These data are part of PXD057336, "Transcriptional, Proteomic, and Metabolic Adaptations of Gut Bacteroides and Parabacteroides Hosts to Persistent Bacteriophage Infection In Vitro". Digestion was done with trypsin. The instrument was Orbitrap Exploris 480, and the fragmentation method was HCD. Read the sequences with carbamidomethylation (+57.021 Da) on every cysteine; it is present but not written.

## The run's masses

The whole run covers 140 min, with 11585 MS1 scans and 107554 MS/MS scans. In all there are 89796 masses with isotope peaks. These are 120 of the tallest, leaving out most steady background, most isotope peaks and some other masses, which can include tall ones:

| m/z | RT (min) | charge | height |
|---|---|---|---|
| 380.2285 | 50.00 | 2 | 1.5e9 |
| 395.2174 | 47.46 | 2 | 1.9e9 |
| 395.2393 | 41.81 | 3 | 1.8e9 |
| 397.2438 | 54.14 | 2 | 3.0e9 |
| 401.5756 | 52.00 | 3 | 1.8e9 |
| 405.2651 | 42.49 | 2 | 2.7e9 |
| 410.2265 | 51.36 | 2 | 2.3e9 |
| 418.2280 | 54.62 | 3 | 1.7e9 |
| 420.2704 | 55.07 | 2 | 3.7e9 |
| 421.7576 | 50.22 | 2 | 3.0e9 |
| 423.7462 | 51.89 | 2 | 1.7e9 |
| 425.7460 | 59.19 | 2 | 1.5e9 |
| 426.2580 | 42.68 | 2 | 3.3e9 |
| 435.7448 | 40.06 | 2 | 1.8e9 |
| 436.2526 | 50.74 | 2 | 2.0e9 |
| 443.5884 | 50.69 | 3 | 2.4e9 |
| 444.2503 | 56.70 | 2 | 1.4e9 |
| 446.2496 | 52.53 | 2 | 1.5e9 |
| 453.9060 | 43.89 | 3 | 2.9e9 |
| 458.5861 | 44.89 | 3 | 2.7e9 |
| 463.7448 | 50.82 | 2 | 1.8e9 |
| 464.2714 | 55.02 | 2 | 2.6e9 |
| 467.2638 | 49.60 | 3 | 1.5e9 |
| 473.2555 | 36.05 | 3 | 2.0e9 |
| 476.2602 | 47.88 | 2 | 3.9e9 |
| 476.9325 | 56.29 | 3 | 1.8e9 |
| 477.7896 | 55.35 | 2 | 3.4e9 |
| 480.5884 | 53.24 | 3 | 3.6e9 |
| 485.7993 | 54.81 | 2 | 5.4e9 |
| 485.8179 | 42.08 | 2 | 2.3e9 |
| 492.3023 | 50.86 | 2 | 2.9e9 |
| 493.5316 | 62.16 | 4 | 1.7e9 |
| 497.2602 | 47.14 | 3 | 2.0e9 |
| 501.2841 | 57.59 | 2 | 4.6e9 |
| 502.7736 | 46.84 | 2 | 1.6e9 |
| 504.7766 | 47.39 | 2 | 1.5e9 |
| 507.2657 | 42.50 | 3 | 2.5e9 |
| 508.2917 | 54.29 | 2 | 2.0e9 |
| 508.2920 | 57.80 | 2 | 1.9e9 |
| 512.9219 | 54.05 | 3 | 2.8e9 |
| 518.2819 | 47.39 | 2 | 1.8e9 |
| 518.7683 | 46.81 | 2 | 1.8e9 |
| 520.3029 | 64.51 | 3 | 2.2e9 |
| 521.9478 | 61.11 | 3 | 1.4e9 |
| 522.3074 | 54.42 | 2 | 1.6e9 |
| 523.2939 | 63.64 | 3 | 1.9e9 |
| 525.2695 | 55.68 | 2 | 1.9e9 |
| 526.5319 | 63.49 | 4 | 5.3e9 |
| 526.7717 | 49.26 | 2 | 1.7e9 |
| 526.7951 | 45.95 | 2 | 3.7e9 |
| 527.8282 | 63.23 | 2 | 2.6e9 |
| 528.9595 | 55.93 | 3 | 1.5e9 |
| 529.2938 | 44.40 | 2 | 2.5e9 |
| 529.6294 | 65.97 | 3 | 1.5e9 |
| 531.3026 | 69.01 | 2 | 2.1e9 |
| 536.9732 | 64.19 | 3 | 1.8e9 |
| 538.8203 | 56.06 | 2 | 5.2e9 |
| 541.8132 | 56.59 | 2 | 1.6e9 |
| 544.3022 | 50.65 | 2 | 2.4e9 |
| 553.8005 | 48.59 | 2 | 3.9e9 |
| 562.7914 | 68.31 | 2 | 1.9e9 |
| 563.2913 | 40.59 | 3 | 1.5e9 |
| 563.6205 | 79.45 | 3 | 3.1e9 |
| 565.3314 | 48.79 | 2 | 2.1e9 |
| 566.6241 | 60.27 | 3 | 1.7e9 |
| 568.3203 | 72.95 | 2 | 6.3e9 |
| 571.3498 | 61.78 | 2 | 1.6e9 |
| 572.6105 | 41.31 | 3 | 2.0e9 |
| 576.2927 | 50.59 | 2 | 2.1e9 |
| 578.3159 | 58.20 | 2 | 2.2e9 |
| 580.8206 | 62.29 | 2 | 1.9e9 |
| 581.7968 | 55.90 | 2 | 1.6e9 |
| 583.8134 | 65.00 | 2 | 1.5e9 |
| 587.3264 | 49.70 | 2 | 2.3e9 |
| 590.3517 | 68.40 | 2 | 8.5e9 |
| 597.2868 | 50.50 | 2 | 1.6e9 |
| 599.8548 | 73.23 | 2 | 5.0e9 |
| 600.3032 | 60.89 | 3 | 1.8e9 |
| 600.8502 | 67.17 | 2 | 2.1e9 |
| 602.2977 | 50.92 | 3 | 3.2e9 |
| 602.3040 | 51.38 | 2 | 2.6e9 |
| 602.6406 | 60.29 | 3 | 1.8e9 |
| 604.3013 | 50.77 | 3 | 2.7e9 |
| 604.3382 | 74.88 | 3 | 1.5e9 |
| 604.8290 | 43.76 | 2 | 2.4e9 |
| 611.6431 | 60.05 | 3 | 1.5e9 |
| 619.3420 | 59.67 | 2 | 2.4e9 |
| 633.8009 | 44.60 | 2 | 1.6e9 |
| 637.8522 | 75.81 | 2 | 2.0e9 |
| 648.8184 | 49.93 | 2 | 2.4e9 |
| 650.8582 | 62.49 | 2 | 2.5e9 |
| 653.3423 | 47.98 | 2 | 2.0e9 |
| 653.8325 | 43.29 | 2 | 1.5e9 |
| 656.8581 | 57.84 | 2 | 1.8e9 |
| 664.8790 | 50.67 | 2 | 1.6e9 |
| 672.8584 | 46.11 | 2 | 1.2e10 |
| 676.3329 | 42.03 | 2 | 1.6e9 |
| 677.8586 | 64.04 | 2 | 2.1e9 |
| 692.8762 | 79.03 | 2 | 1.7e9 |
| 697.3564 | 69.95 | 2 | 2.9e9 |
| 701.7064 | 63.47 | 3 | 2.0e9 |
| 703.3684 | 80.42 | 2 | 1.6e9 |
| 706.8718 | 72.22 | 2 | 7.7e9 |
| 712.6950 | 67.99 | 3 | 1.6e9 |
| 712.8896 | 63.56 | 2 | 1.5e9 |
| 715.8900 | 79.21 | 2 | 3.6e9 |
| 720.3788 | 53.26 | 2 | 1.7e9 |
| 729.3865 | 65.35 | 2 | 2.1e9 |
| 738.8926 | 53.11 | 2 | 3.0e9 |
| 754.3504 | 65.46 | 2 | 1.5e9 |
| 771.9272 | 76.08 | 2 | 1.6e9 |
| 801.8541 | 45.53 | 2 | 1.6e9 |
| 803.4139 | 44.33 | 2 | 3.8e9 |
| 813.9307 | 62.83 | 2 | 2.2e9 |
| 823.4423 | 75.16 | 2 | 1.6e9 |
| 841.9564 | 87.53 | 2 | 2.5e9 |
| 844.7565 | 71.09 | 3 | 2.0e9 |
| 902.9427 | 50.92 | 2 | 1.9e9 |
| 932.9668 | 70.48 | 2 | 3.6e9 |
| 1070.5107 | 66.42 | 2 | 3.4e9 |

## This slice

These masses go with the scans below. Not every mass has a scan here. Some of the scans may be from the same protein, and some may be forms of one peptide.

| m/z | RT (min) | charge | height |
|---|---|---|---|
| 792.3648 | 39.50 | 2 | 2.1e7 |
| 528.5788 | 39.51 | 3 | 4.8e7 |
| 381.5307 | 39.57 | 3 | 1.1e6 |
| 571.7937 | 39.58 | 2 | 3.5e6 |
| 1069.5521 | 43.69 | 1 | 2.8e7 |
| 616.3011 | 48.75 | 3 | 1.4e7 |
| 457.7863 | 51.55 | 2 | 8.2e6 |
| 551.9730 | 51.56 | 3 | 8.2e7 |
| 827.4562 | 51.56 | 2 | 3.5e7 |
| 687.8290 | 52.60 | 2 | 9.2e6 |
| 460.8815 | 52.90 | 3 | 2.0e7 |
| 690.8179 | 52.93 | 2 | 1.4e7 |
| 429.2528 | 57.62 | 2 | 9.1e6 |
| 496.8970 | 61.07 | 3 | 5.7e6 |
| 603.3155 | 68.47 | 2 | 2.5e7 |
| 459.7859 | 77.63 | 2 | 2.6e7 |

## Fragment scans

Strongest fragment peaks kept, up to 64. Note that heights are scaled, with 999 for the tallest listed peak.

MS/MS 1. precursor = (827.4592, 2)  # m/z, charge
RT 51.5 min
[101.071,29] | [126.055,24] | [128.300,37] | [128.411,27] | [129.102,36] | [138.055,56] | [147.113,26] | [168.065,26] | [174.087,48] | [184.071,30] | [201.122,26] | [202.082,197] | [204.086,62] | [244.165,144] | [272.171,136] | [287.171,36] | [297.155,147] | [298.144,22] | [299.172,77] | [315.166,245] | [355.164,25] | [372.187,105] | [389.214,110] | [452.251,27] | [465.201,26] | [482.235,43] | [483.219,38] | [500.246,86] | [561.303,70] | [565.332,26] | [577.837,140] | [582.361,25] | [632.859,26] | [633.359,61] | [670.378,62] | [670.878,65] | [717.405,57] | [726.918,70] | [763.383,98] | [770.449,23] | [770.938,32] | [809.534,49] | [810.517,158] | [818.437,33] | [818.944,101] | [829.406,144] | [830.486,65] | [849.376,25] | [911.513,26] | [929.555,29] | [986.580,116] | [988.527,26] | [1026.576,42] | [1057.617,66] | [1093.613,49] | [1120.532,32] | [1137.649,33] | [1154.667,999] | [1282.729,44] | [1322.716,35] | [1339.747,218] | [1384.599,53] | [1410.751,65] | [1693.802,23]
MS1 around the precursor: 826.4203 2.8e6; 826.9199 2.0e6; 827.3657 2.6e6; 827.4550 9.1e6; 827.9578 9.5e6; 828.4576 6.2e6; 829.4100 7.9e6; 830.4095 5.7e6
Peak annotations: 147.11 = y1, 244.17 = y2, 561.30 = y5, 717.41 = y6, 830.49 = y7, 929.56 = y8, 986.58 = y9, 1057.62 = y10, 1154.67 = y11, 577.84 = y11^2, 1282.73 = y12, 1339.75 = y13, 670.38 = y13^2, 726.92 = y14^2, 202.08 = b2, 315.17 = b3, 372.19 = b4, 500.25 = b5, 1093.61 = b11, 1410.75 = b14, 129.10 = y1-18, 1137.65 = y11-17, 633.36 = y12-17^2, 1322.72 = y13-17, 184.07 = b2-18, 297.16 = b3-18, 355.16 = b4-17, 482.24 = b5-18, 483.22 = b5-17, 174.09 = a2, 287.17 = a3, 818.94 = precursor-17^2, 201.12 = int SI, 299.17 = int IGQ, 101.07 = Imm-Q, 670.88 = y13^2 iso1
Hits:
1. NSIGQPAGVIRPGYPK (0.99)

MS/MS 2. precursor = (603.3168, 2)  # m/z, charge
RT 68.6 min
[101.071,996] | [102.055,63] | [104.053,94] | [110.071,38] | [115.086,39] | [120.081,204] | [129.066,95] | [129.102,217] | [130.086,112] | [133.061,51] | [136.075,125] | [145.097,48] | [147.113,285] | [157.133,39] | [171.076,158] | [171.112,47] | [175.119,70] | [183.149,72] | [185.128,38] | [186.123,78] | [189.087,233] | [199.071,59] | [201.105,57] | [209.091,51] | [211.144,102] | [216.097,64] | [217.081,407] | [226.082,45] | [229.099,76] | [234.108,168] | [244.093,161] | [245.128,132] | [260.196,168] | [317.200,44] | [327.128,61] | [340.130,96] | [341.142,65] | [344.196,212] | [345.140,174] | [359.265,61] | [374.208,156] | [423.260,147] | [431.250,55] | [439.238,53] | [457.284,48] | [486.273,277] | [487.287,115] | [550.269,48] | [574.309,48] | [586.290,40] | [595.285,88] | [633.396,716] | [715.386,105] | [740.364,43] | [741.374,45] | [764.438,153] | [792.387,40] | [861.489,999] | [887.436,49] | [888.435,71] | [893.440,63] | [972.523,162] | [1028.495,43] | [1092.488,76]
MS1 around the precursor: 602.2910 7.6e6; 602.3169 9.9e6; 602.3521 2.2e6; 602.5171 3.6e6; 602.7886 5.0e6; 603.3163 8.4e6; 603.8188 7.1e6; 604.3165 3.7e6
Peak annotations: 147.11 = y1, 260.20 = y2, 423.26 = y3, 633.40 = y5, 317.20 = y5^2, 764.44 = y6, 861.49 = y7, 431.25 = y7^2, 217.08 = b2, 345.14 = b3, 129.10 = y1-18, 130.09 = y1-17, 374.21 = y6-17^2, 972.52 = y8-17, 199.07 = b2-18, 327.13 = b3-18, 189.09 = a2, 183.15 = int PL-28, 201.11 = int PM-28, 211.14 = int PL, 216.10 = int DQ-28, 229.10 = int PM, 244.09 = int DQ, 341.14 = int DQP, 439.24 = int PMPL, 715.39 = int PMPLYL, 101.07 = Imm-Q, 104.05 = Imm-M, 136.08 = Imm-Y
Hits:
1. TDQPMPLYLK (0.99)

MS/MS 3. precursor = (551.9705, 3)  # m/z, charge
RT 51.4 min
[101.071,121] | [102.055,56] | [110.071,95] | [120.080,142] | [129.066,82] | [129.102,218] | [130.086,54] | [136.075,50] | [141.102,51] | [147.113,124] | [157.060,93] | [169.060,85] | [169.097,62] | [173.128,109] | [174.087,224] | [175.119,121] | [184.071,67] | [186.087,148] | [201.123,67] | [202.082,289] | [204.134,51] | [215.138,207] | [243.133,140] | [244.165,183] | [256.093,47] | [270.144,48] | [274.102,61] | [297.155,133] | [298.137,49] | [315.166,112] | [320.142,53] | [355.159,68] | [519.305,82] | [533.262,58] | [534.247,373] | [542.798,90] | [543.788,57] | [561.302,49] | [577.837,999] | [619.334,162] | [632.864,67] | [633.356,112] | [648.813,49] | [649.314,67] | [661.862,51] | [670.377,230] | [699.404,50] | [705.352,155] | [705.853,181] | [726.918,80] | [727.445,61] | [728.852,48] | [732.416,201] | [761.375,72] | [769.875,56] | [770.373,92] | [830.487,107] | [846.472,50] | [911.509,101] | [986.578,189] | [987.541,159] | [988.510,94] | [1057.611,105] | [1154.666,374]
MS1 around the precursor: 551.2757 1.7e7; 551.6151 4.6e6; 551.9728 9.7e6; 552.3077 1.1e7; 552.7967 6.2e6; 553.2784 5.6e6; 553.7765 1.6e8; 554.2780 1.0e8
The same neutral mass as scan 1, in a different charge state and at about the same time. The peaks in common include scan 1's y5, y7, y9, y10, y11, y11^2, y13^2 and y14^2.
Peak annotations: 147.11 = y1, 244.17 = y2, 561.30 = y5, 830.49 = y7, 986.58 = y9, 1057.61 = y10, 1154.67 = y11, 577.84 = y11^2, 670.38 = y13^2, 726.92 = y14^2, 202.08 = b2, 315.17 = b3, 129.10 = y1-18, 130.09 = y1-17, 633.36 = y12-17^2, 661.86 = y13-17^2, 184.07 = b2-18, 297.16 = b3-18, 298.14 = b3-17, 355.16 = b4-17, 174.09 = a2, 129.07 = int AG, 141.10 = int PA-28, 169.10 = int PA, 173.13 = int SI-28, 186.09 = int GQ, 201.12 = int SI, 101.07 = Imm-Q, 136.08 = Imm-Y
Hits:
1. NSIGQPAGVIRPGYPK (0.99)

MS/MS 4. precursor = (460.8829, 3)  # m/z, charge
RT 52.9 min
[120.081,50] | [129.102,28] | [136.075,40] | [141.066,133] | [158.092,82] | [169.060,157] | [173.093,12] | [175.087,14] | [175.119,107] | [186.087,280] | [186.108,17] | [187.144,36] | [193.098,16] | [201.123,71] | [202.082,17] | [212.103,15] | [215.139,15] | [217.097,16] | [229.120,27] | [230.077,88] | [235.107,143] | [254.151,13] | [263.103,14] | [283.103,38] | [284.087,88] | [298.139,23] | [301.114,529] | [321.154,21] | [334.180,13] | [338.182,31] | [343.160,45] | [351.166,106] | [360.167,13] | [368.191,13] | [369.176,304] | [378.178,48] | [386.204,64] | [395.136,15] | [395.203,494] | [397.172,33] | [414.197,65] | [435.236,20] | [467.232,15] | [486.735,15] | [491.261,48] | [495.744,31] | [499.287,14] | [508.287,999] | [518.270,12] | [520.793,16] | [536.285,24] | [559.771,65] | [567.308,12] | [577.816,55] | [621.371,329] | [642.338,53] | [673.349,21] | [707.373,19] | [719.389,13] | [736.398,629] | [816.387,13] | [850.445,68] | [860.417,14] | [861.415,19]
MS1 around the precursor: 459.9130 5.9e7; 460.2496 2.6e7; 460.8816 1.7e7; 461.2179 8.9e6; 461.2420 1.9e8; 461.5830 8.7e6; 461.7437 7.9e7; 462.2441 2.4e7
Peak annotations: 175.12 = y1, 338.18 = y2, 435.24 = y3, 536.29 = y4, 673.35 = y5, 467.23 = y7^2, 495.74 = y8^2, 559.77 = y10^2, 263.10 = b2, 158.09 = y1-17, 321.15 = y2-17, 518.27 = y4-18, 486.74 = y8-18^2, 235.11 = a2, 120.08 = Imm-F, 136.08 = Imm-Y
Hits:
1. DFGAGPYHTPYR (0.90)
Probably co-isolated: ANDILGYR [z=2] - 186.09 = b2, 301.11 = b3, 395.20 = y3, 414.20 = b4, 508.29 = y4, 621.37 = y5, 736.40 = y6, 850.45 = y7

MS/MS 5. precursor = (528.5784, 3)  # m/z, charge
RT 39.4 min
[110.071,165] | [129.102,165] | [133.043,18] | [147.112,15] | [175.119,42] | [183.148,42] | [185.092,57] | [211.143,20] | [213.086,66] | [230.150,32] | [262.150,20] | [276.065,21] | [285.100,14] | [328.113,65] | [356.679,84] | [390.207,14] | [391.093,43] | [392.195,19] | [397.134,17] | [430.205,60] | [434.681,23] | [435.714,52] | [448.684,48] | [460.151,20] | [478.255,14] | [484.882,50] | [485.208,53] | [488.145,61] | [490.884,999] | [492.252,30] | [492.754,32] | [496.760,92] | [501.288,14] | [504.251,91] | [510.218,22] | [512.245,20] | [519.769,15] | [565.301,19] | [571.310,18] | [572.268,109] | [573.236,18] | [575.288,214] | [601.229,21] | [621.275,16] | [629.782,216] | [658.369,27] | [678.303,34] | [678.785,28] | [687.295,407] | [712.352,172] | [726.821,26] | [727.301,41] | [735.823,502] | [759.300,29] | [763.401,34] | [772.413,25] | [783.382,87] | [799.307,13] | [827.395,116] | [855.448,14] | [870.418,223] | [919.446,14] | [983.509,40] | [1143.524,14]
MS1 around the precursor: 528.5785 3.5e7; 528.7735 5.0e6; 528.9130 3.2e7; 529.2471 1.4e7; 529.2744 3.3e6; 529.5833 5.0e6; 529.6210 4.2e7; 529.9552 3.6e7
Peak annotations: 175.12 = y1, 262.15 = y2, 390.21 = y3, 504.25 = y4, 575.29 = y5, 712.35 = y6, 356.68 = y6^2, 783.38 = y7, 392.20 = y7^2, 870.42 = y8, 435.71 = y8^2, 983.51 = y9, 492.25 = y9^2, 1143.52 = y10, 572.27 = y10^2, 629.78 = y11^2, 687.30 = y12^2, 735.82 = y13^2, 490.88 = y13^3, 211.14 = b2, 601.23 = b5, 621.28 = y11-17^2, 678.79 = y12-17^2, 726.82 = y13-18^2, 727.30 = y13-17^2, 183.15 = a2, 573.24 = a5, 185.09 = int PD-28, 213.09 = int PD, 276.07 = int DC, 328.11 = int PDD, 391.09 = int DDC, 488.15 = int PDDC, 110.07 = Imm-H, 133.04 = Imm-C(cam), 492.75 = y9^2 iso1
Hits:
1. IPDDCISAHANQSR (0.99)

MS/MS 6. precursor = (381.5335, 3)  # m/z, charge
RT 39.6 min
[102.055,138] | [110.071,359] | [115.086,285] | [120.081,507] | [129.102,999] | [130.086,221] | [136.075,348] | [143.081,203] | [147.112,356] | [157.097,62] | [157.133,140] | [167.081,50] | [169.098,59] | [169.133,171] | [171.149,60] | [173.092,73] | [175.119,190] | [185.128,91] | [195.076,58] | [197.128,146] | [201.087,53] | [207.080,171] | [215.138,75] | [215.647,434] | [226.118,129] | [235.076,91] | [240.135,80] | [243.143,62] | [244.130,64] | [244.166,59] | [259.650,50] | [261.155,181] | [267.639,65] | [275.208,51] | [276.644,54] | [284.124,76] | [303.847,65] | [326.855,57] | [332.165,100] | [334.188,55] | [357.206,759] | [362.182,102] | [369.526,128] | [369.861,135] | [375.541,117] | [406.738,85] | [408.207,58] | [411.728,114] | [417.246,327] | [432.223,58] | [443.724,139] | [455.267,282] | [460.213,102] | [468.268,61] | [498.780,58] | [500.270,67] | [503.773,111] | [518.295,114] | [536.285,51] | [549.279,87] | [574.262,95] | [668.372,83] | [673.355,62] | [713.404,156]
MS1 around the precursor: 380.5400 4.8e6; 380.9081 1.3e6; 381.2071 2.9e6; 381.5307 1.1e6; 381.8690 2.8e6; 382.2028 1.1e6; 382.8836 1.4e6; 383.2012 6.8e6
Peak annotations: 147.11 = y1, 261.16 = y2, 417.25 = y4, 518.30 = y5, 259.65 = y5^2, 129.10 = y1-18, 130.09 = y1-17, 243.14 = y2-18, 244.13 = y2-17, 240.14 = b2-18, 460.21 = b4-18, 102.06 = a1, 120.08 = Imm-F, 136.08 = Imm-Y
Hits:
1. EKGYFTGVNK (0.90)

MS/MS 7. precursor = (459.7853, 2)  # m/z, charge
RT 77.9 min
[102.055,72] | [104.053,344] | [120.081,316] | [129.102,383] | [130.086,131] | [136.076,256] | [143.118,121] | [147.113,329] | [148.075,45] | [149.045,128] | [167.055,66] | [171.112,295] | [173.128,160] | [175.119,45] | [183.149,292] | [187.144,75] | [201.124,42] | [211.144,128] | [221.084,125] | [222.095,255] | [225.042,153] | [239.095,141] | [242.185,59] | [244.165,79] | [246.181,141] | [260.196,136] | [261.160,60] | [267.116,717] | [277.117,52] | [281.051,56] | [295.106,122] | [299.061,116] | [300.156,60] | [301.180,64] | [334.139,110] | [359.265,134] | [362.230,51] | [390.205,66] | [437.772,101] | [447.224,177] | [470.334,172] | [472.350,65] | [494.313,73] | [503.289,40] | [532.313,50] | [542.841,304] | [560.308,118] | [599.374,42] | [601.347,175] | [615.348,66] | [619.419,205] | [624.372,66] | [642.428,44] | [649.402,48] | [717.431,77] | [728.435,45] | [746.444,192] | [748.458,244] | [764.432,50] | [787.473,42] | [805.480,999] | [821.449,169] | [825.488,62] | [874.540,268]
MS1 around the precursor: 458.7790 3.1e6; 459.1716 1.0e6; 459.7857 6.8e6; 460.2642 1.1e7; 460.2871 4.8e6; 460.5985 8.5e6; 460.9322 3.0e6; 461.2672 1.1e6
Peak annotations: 147.11 = y1, 246.18 = y2, 359.27 = y3, 472.35 = y4, 619.42 = y5, 748.46 = y6, 805.48 = y7, 171.11 = b2, 300.16 = b3, 447.22 = b4, 560.31 = b5, 129.10 = y1-18, 130.09 = y1-17, 787.47 = y7-18, 143.12 = a2, 532.31 = a5, 334.14 = int GEF, 390.21 = int EFL, 503.29 = int EFLI, 102.06 = Imm-E, 120.08 = Imm-F
Hits:
1. LGEFLIVK (0.99)
Probably co-isolated: MYPLKFEPILK [z=3] - 260.20 = y2, 470.33 = y4, 599.37 = y5, 746.44 = y6, 874.54 = y7

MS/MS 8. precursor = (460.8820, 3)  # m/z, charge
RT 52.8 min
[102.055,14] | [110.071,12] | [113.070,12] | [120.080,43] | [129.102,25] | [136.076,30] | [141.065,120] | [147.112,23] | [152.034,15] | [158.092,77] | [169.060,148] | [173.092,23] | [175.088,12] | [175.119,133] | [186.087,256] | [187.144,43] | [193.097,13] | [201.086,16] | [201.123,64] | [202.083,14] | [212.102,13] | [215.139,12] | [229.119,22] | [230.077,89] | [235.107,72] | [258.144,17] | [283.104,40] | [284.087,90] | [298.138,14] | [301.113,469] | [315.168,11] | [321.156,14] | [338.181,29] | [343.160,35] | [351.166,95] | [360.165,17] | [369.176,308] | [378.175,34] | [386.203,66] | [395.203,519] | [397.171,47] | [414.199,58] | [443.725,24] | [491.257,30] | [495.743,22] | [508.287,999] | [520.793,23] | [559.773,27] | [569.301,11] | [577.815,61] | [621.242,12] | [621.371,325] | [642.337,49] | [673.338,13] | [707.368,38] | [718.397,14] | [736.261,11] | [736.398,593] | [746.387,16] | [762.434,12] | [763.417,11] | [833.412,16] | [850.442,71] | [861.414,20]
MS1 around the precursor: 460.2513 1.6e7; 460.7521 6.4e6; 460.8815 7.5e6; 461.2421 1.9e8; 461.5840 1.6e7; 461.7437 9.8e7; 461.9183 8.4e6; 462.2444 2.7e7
The same precursor as scan 4 and at about the same time. The peaks in common include that scan's y1, y2, y5, y8^2 and y10^2.
Peak annotations: 175.12 = y1, 338.18 = y2, 673.34 = y5, 495.74 = y8^2, 559.77 = y10^2, 158.09 = y1-17, 321.16 = y2-17, 235.11 = a2, 110.07 = Imm-H, 120.08 = Imm-F, 136.08 = Imm-Y
Hits:
1. DFGAGPYHTPYR (0.90)
Probably co-isolated: ANDILGYR [z=2] - 186.09 = b2, 301.11 = b3, 395.20 = y3, 414.20 = b4, 508.29 = y4, 621.37 = y5, 736.40 = y6, 850.44 = y7

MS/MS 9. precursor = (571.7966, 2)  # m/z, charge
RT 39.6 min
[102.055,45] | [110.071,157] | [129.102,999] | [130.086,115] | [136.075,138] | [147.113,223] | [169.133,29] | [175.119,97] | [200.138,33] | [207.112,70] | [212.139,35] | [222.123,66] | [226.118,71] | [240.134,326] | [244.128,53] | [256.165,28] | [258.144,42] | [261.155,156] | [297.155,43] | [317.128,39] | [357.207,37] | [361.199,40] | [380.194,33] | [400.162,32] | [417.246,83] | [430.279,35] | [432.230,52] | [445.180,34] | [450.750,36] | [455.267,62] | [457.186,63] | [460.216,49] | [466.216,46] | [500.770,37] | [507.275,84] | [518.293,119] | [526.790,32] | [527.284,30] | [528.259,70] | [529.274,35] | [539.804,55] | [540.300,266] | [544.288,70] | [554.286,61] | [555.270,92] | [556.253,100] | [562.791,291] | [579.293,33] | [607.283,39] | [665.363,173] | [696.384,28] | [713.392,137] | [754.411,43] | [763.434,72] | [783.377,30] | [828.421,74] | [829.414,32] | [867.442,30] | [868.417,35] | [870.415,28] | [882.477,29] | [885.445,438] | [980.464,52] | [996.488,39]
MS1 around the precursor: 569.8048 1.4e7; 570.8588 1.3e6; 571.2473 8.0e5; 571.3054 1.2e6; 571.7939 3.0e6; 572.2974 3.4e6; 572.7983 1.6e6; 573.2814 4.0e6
The same neutral mass as scan 6, in a different charge state and at about the same time. Shared peaks include that scan's y1, y2, y4 and y5.
Peak annotations: 147.11 = y1, 261.16 = y2, 417.25 = y4, 518.29 = y5, 665.36 = y6, 828.42 = y7, 885.45 = y8, 507.28 = y9^2, 258.14 = b2, 783.38 = b7, 996.49 = b9, 129.10 = y1-18, 130.09 = y1-17, 244.13 = y2-17, 867.44 = y8-18, 868.42 = y8-17, 240.13 = b2-18, 297.16 = b3-18, 460.22 = b4-18, 607.28 = b5-18, 102.06 = a1, 562.79 = precursor-18^2, 136.08 = Imm-Y
Hits:
1. EKGYFTGVNK (0.99)

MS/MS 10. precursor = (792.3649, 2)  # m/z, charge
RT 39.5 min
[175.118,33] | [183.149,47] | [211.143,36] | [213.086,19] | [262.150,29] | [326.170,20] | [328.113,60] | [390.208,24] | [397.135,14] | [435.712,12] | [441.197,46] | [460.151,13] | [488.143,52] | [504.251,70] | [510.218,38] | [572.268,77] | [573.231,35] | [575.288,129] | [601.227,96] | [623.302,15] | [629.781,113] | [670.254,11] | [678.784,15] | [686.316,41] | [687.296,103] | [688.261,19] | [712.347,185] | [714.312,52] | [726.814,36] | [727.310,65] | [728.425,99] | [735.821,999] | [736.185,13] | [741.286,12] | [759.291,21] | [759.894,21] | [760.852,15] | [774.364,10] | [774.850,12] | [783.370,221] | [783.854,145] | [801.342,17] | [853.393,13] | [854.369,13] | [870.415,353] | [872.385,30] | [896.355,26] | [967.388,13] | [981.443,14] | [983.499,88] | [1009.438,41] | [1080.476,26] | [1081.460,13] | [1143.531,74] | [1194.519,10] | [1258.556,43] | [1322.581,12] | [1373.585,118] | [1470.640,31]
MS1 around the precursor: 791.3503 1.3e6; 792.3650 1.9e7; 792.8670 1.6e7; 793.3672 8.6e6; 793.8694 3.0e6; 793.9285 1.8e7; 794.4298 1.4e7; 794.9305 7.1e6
Same neutral mass as scan 5, at another charge and at about the same time. The peaks in common include that scan's y8, y8^2, y9, y10, y10^2, y11^2, y12^2 and y13^2.
Peak annotations: 175.12 = y1, 262.15 = y2, 390.21 = y3, 504.25 = y4, 575.29 = y5, 712.35 = y6, 870.42 = y8, 435.71 = y8^2, 983.50 = y9, 1143.53 = y10, 572.27 = y10^2, 1258.56 = y11, 629.78 = y11^2, 1373.59 = y12, 687.30 = y12^2, 1470.64 = y13, 735.82 = y13^2, 211.14 = b2, 326.17 = b3, 441.20 = b4, 601.23 = b5, 714.31 = b6, 801.34 = b7, 872.39 = b8, 1009.44 = b9, 1080.48 = b10, 1194.52 = b11, 1322.58 = b12, 853.39 = y8-17, 678.78 = y12-17^2, 726.81 = y13-18^2, 727.31 = y13-17^2, 854.37 = b8-18, 183.15 = a2, 573.23 = a5, 686.32 = a6, 981.44 = a9, 783.85 = precursor-17^2, 213.09 = int PD, 328.11 = int PDD, 488.14 = int PDDC, 688.26 = int PDDCIS
Hits:
1. IPDDCISAHANQSR (0.99)

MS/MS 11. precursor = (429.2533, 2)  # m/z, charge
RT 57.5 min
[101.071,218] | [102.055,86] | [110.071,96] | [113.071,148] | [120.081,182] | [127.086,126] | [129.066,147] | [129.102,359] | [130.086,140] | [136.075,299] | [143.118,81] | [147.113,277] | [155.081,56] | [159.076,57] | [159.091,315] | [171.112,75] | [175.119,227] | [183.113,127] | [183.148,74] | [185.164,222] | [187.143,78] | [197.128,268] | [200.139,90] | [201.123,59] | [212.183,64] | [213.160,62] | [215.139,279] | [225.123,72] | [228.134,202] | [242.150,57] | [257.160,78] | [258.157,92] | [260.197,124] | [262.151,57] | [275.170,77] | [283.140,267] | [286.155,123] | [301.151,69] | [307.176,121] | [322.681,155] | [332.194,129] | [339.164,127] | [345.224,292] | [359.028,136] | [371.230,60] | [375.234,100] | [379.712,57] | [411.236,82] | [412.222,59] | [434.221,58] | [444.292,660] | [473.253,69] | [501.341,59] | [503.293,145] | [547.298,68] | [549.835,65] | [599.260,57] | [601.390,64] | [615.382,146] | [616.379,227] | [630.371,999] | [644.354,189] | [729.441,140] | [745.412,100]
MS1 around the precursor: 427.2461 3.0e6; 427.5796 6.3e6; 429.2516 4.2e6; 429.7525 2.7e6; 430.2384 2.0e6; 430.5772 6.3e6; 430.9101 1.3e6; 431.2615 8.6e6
Peak annotations: 175.12 = y1, 345.22 = y3, 444.29 = y4, 630.37 = y5, 729.44 = y6, 129.07 = b2, 228.13 = b3, 257.16 = y2-17, 307.18 = y5-17^2, 101.07 = a2, 200.14 = a3, 159.09 = Imm-W
Hits:
1. GAVWVAVR (0.98)

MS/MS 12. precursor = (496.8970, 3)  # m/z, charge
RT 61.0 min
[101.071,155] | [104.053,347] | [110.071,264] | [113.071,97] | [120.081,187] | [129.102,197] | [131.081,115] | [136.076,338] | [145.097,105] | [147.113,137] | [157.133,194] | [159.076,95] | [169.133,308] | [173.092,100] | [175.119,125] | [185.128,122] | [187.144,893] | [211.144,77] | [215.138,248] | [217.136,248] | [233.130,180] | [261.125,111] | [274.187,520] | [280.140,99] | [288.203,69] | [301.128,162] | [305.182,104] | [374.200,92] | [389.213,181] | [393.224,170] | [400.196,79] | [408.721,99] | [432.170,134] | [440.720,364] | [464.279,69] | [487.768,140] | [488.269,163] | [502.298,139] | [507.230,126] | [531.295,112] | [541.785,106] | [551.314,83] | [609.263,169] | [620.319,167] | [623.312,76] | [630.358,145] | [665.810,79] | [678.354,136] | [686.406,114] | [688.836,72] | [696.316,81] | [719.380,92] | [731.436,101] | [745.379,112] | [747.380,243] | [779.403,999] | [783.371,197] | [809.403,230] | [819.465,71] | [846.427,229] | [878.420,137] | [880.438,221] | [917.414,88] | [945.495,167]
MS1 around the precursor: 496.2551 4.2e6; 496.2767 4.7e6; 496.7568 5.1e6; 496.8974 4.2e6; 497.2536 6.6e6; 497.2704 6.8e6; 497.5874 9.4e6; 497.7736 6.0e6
Peak annotations: 147.11 = y1, 305.18 = y3, 609.26 = y10^2, 665.81 = y11^2, 159.08 = b2, 129.10 = y1-18, 131.08 = a2, 104.05 = Imm-M, 110.07 = Imm-H
Hits:
1. GTLMDVHEWDTGK (0.90)
Probably co-isolated: LMYHVTDGALDVR [z=3] - 175.12 = y1, 274.19 = y2, 389.21 = y3, 502.30 = y4, 630.36 = y6, 745.38 = y7, 846.43 = y8, 917.41 = b8, 945.50 = y9

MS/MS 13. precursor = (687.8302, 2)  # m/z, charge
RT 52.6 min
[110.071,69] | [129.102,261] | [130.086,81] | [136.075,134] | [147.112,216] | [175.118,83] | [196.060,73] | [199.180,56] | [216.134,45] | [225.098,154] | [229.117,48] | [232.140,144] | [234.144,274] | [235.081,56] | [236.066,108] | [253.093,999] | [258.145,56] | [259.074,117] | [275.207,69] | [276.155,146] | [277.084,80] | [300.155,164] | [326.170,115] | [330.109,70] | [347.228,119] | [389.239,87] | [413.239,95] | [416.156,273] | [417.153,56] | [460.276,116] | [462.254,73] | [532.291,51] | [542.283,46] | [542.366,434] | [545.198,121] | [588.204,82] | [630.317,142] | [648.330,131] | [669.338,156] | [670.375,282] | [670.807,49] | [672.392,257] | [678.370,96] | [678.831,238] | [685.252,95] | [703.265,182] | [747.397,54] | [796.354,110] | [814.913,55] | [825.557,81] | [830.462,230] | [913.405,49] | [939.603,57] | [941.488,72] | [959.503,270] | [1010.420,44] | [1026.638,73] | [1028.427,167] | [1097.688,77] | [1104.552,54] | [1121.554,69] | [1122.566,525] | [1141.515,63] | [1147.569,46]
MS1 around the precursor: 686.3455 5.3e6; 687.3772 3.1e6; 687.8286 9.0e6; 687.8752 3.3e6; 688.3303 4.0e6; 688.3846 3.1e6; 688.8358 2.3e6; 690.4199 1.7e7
Peak annotations: 147.11 = y1, 234.14 = y2, 347.23 = y3, 462.25 = y4, 672.39 = y6, 830.46 = y8, 959.50 = y9, 1122.57 = y10, 630.32 = y11^2, 253.09 = b2, 416.16 = b3, 545.20 = b4, 703.27 = b6, 913.41 = b8, 1028.43 = b9, 1141.52 = b10, 129.10 = y1-18, 130.09 = y1-17, 216.13 = y2-18, 941.49 = y9-18, 1104.55 = y10-18, 235.08 = b2-18, 685.25 = b6-18, 1010.42 = b9-18, 225.10 = a2, 678.83 = precursor-18^2, 229.12 = int LD, 326.17 = int PLD, 110.07 = Imm-H, 136.08 = Imm-Y
Hits:
1. DHYEGTPLDISK (0.99)

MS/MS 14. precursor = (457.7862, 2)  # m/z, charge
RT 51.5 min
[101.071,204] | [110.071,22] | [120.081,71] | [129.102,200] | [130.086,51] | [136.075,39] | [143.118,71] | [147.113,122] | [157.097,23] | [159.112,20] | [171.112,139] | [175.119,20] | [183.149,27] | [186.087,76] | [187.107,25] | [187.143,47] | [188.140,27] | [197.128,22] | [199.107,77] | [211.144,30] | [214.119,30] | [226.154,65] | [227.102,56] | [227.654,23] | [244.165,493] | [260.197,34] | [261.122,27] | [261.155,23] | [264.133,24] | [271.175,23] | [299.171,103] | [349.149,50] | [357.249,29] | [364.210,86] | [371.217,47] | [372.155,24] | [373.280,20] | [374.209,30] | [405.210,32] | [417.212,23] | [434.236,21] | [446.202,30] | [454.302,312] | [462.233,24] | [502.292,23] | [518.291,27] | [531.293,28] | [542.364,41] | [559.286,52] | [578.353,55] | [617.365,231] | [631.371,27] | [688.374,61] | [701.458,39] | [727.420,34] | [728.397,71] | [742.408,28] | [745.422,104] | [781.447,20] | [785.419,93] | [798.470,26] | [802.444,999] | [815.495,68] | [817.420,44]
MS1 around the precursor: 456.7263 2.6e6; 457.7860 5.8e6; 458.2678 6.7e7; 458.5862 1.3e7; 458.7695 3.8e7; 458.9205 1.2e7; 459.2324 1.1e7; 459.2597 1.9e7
Peak annotations: 147.11 = y1, 260.20 = y2, 373.28 = y3, 701.46 = y6, 815.50 = y7, 214.12 = b2, 129.10 = y1-18, 130.09 = y1-17, 798.47 = y7-17
Hits:
1. VNNTILLK (0.70)
2. VGGIINTLK (0.20)
Different peptides fit this precursor.
Probably co-isolated: IGQYPLPK [z=2] - 171.11 = b2, 244.17 = y2, 299.17 = b3, 357.25 = y3, 454.30 = y4, 462.23 = b4, 559.29 = b5, 617.37 = y5, 745.42 = y6, 802.44 = y7

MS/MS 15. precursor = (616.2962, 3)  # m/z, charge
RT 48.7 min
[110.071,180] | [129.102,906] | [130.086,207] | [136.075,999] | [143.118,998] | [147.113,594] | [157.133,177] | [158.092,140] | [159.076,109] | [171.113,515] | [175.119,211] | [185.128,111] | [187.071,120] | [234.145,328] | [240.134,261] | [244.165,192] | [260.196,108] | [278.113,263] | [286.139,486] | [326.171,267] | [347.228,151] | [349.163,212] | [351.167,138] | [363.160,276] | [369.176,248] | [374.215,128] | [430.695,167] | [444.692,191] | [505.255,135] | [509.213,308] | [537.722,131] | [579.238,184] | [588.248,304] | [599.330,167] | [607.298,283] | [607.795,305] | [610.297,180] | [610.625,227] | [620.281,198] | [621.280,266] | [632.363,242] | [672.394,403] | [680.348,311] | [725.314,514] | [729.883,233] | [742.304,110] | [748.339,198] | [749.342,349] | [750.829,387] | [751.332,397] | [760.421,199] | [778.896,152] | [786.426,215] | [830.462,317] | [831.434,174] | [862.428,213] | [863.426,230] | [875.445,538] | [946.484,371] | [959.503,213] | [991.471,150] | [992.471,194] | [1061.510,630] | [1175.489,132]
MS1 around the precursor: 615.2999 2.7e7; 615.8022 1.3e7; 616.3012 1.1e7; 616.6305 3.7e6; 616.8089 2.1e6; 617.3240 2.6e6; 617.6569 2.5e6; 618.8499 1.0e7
Against scan 13, this peptide measures about 472.22 Da heavier. Shared peaks include scan 13's y1, y2, y3, y6, y8 and y9. Moved by the same mass: scan 13's b2 to 725.31 (b6 here), b6 to 1175.49 (b10 here).
Peak annotations: 147.11 = y1, 234.15 = y2, 347.23 = y3, 672.39 = y6, 830.46 = y8, 959.50 = y9, 725.31 = b6, 363.16 = b6^2, 444.69 = b7^2, 509.21 = b8^2, 537.72 = b9^2, 1175.49 = b10, 750.83 = b13^2, 129.10 = y1-18, 130.09 = y1-17, 579.24 = b10-18^2, 158.09 = a2, 610.30 = precursor-18^3, 610.63 = precursor-17^3, 326.17 = int PLD, 110.07 = Imm-H, 136.08 = Imm-Y, 751.33 = b13^2 iso1
Hits:
1. NAMRDHYEGTPLDISK (0.99)

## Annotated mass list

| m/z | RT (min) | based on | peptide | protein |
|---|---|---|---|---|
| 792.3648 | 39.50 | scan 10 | IPDDCISAHANQSR | pepDA |
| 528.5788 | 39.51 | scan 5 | IPDDCISAHANQSR | pepDA |
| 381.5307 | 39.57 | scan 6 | EKGYFTGVNK | pepDA |
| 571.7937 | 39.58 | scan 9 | EKGYFTGVNK | pepDA |
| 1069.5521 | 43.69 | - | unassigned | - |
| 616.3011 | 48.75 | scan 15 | NAMRDHYEGTPLDISK | pepDA |
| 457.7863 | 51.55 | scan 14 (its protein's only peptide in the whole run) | VNNTILLK (uncertain) | Uncharacterized protein (A0A6I2NAT1), if the peptide is right (rests on one peptide) |
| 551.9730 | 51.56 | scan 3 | NSIGQPAGVIRPGYPK | pepDA |
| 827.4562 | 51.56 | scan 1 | NSIGQPAGVIRPGYPK | pepDA |
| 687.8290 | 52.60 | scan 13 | DHYEGTPLDISK | pepDA |
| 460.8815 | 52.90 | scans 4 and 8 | DFGAGPYHTPYR | pepDA |
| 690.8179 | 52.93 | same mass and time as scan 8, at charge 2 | DFGAGPYHTPYR | pepDA |
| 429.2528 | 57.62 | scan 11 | GAVWVAVR | pepDA |
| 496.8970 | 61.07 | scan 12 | GTLMDVHEWDTGK | pepDA |
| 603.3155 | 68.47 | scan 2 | TDQPMPLYLK | pepDA |
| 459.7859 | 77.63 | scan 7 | LGEFLIVK | pepDA |

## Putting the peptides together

- Scans 1, 2, 3, 4, 5, 6, 7, 8, 9, 10, 11, 12, 13 and 15: 10 peptides of Dipeptidase (pepDA, A0A6N2W284, Bacteroides intestinalis). These scans cover residues 64-76, 180-201, 225-234, 279-288, 300-327, 490-497 and 514-529 of its 547 residues.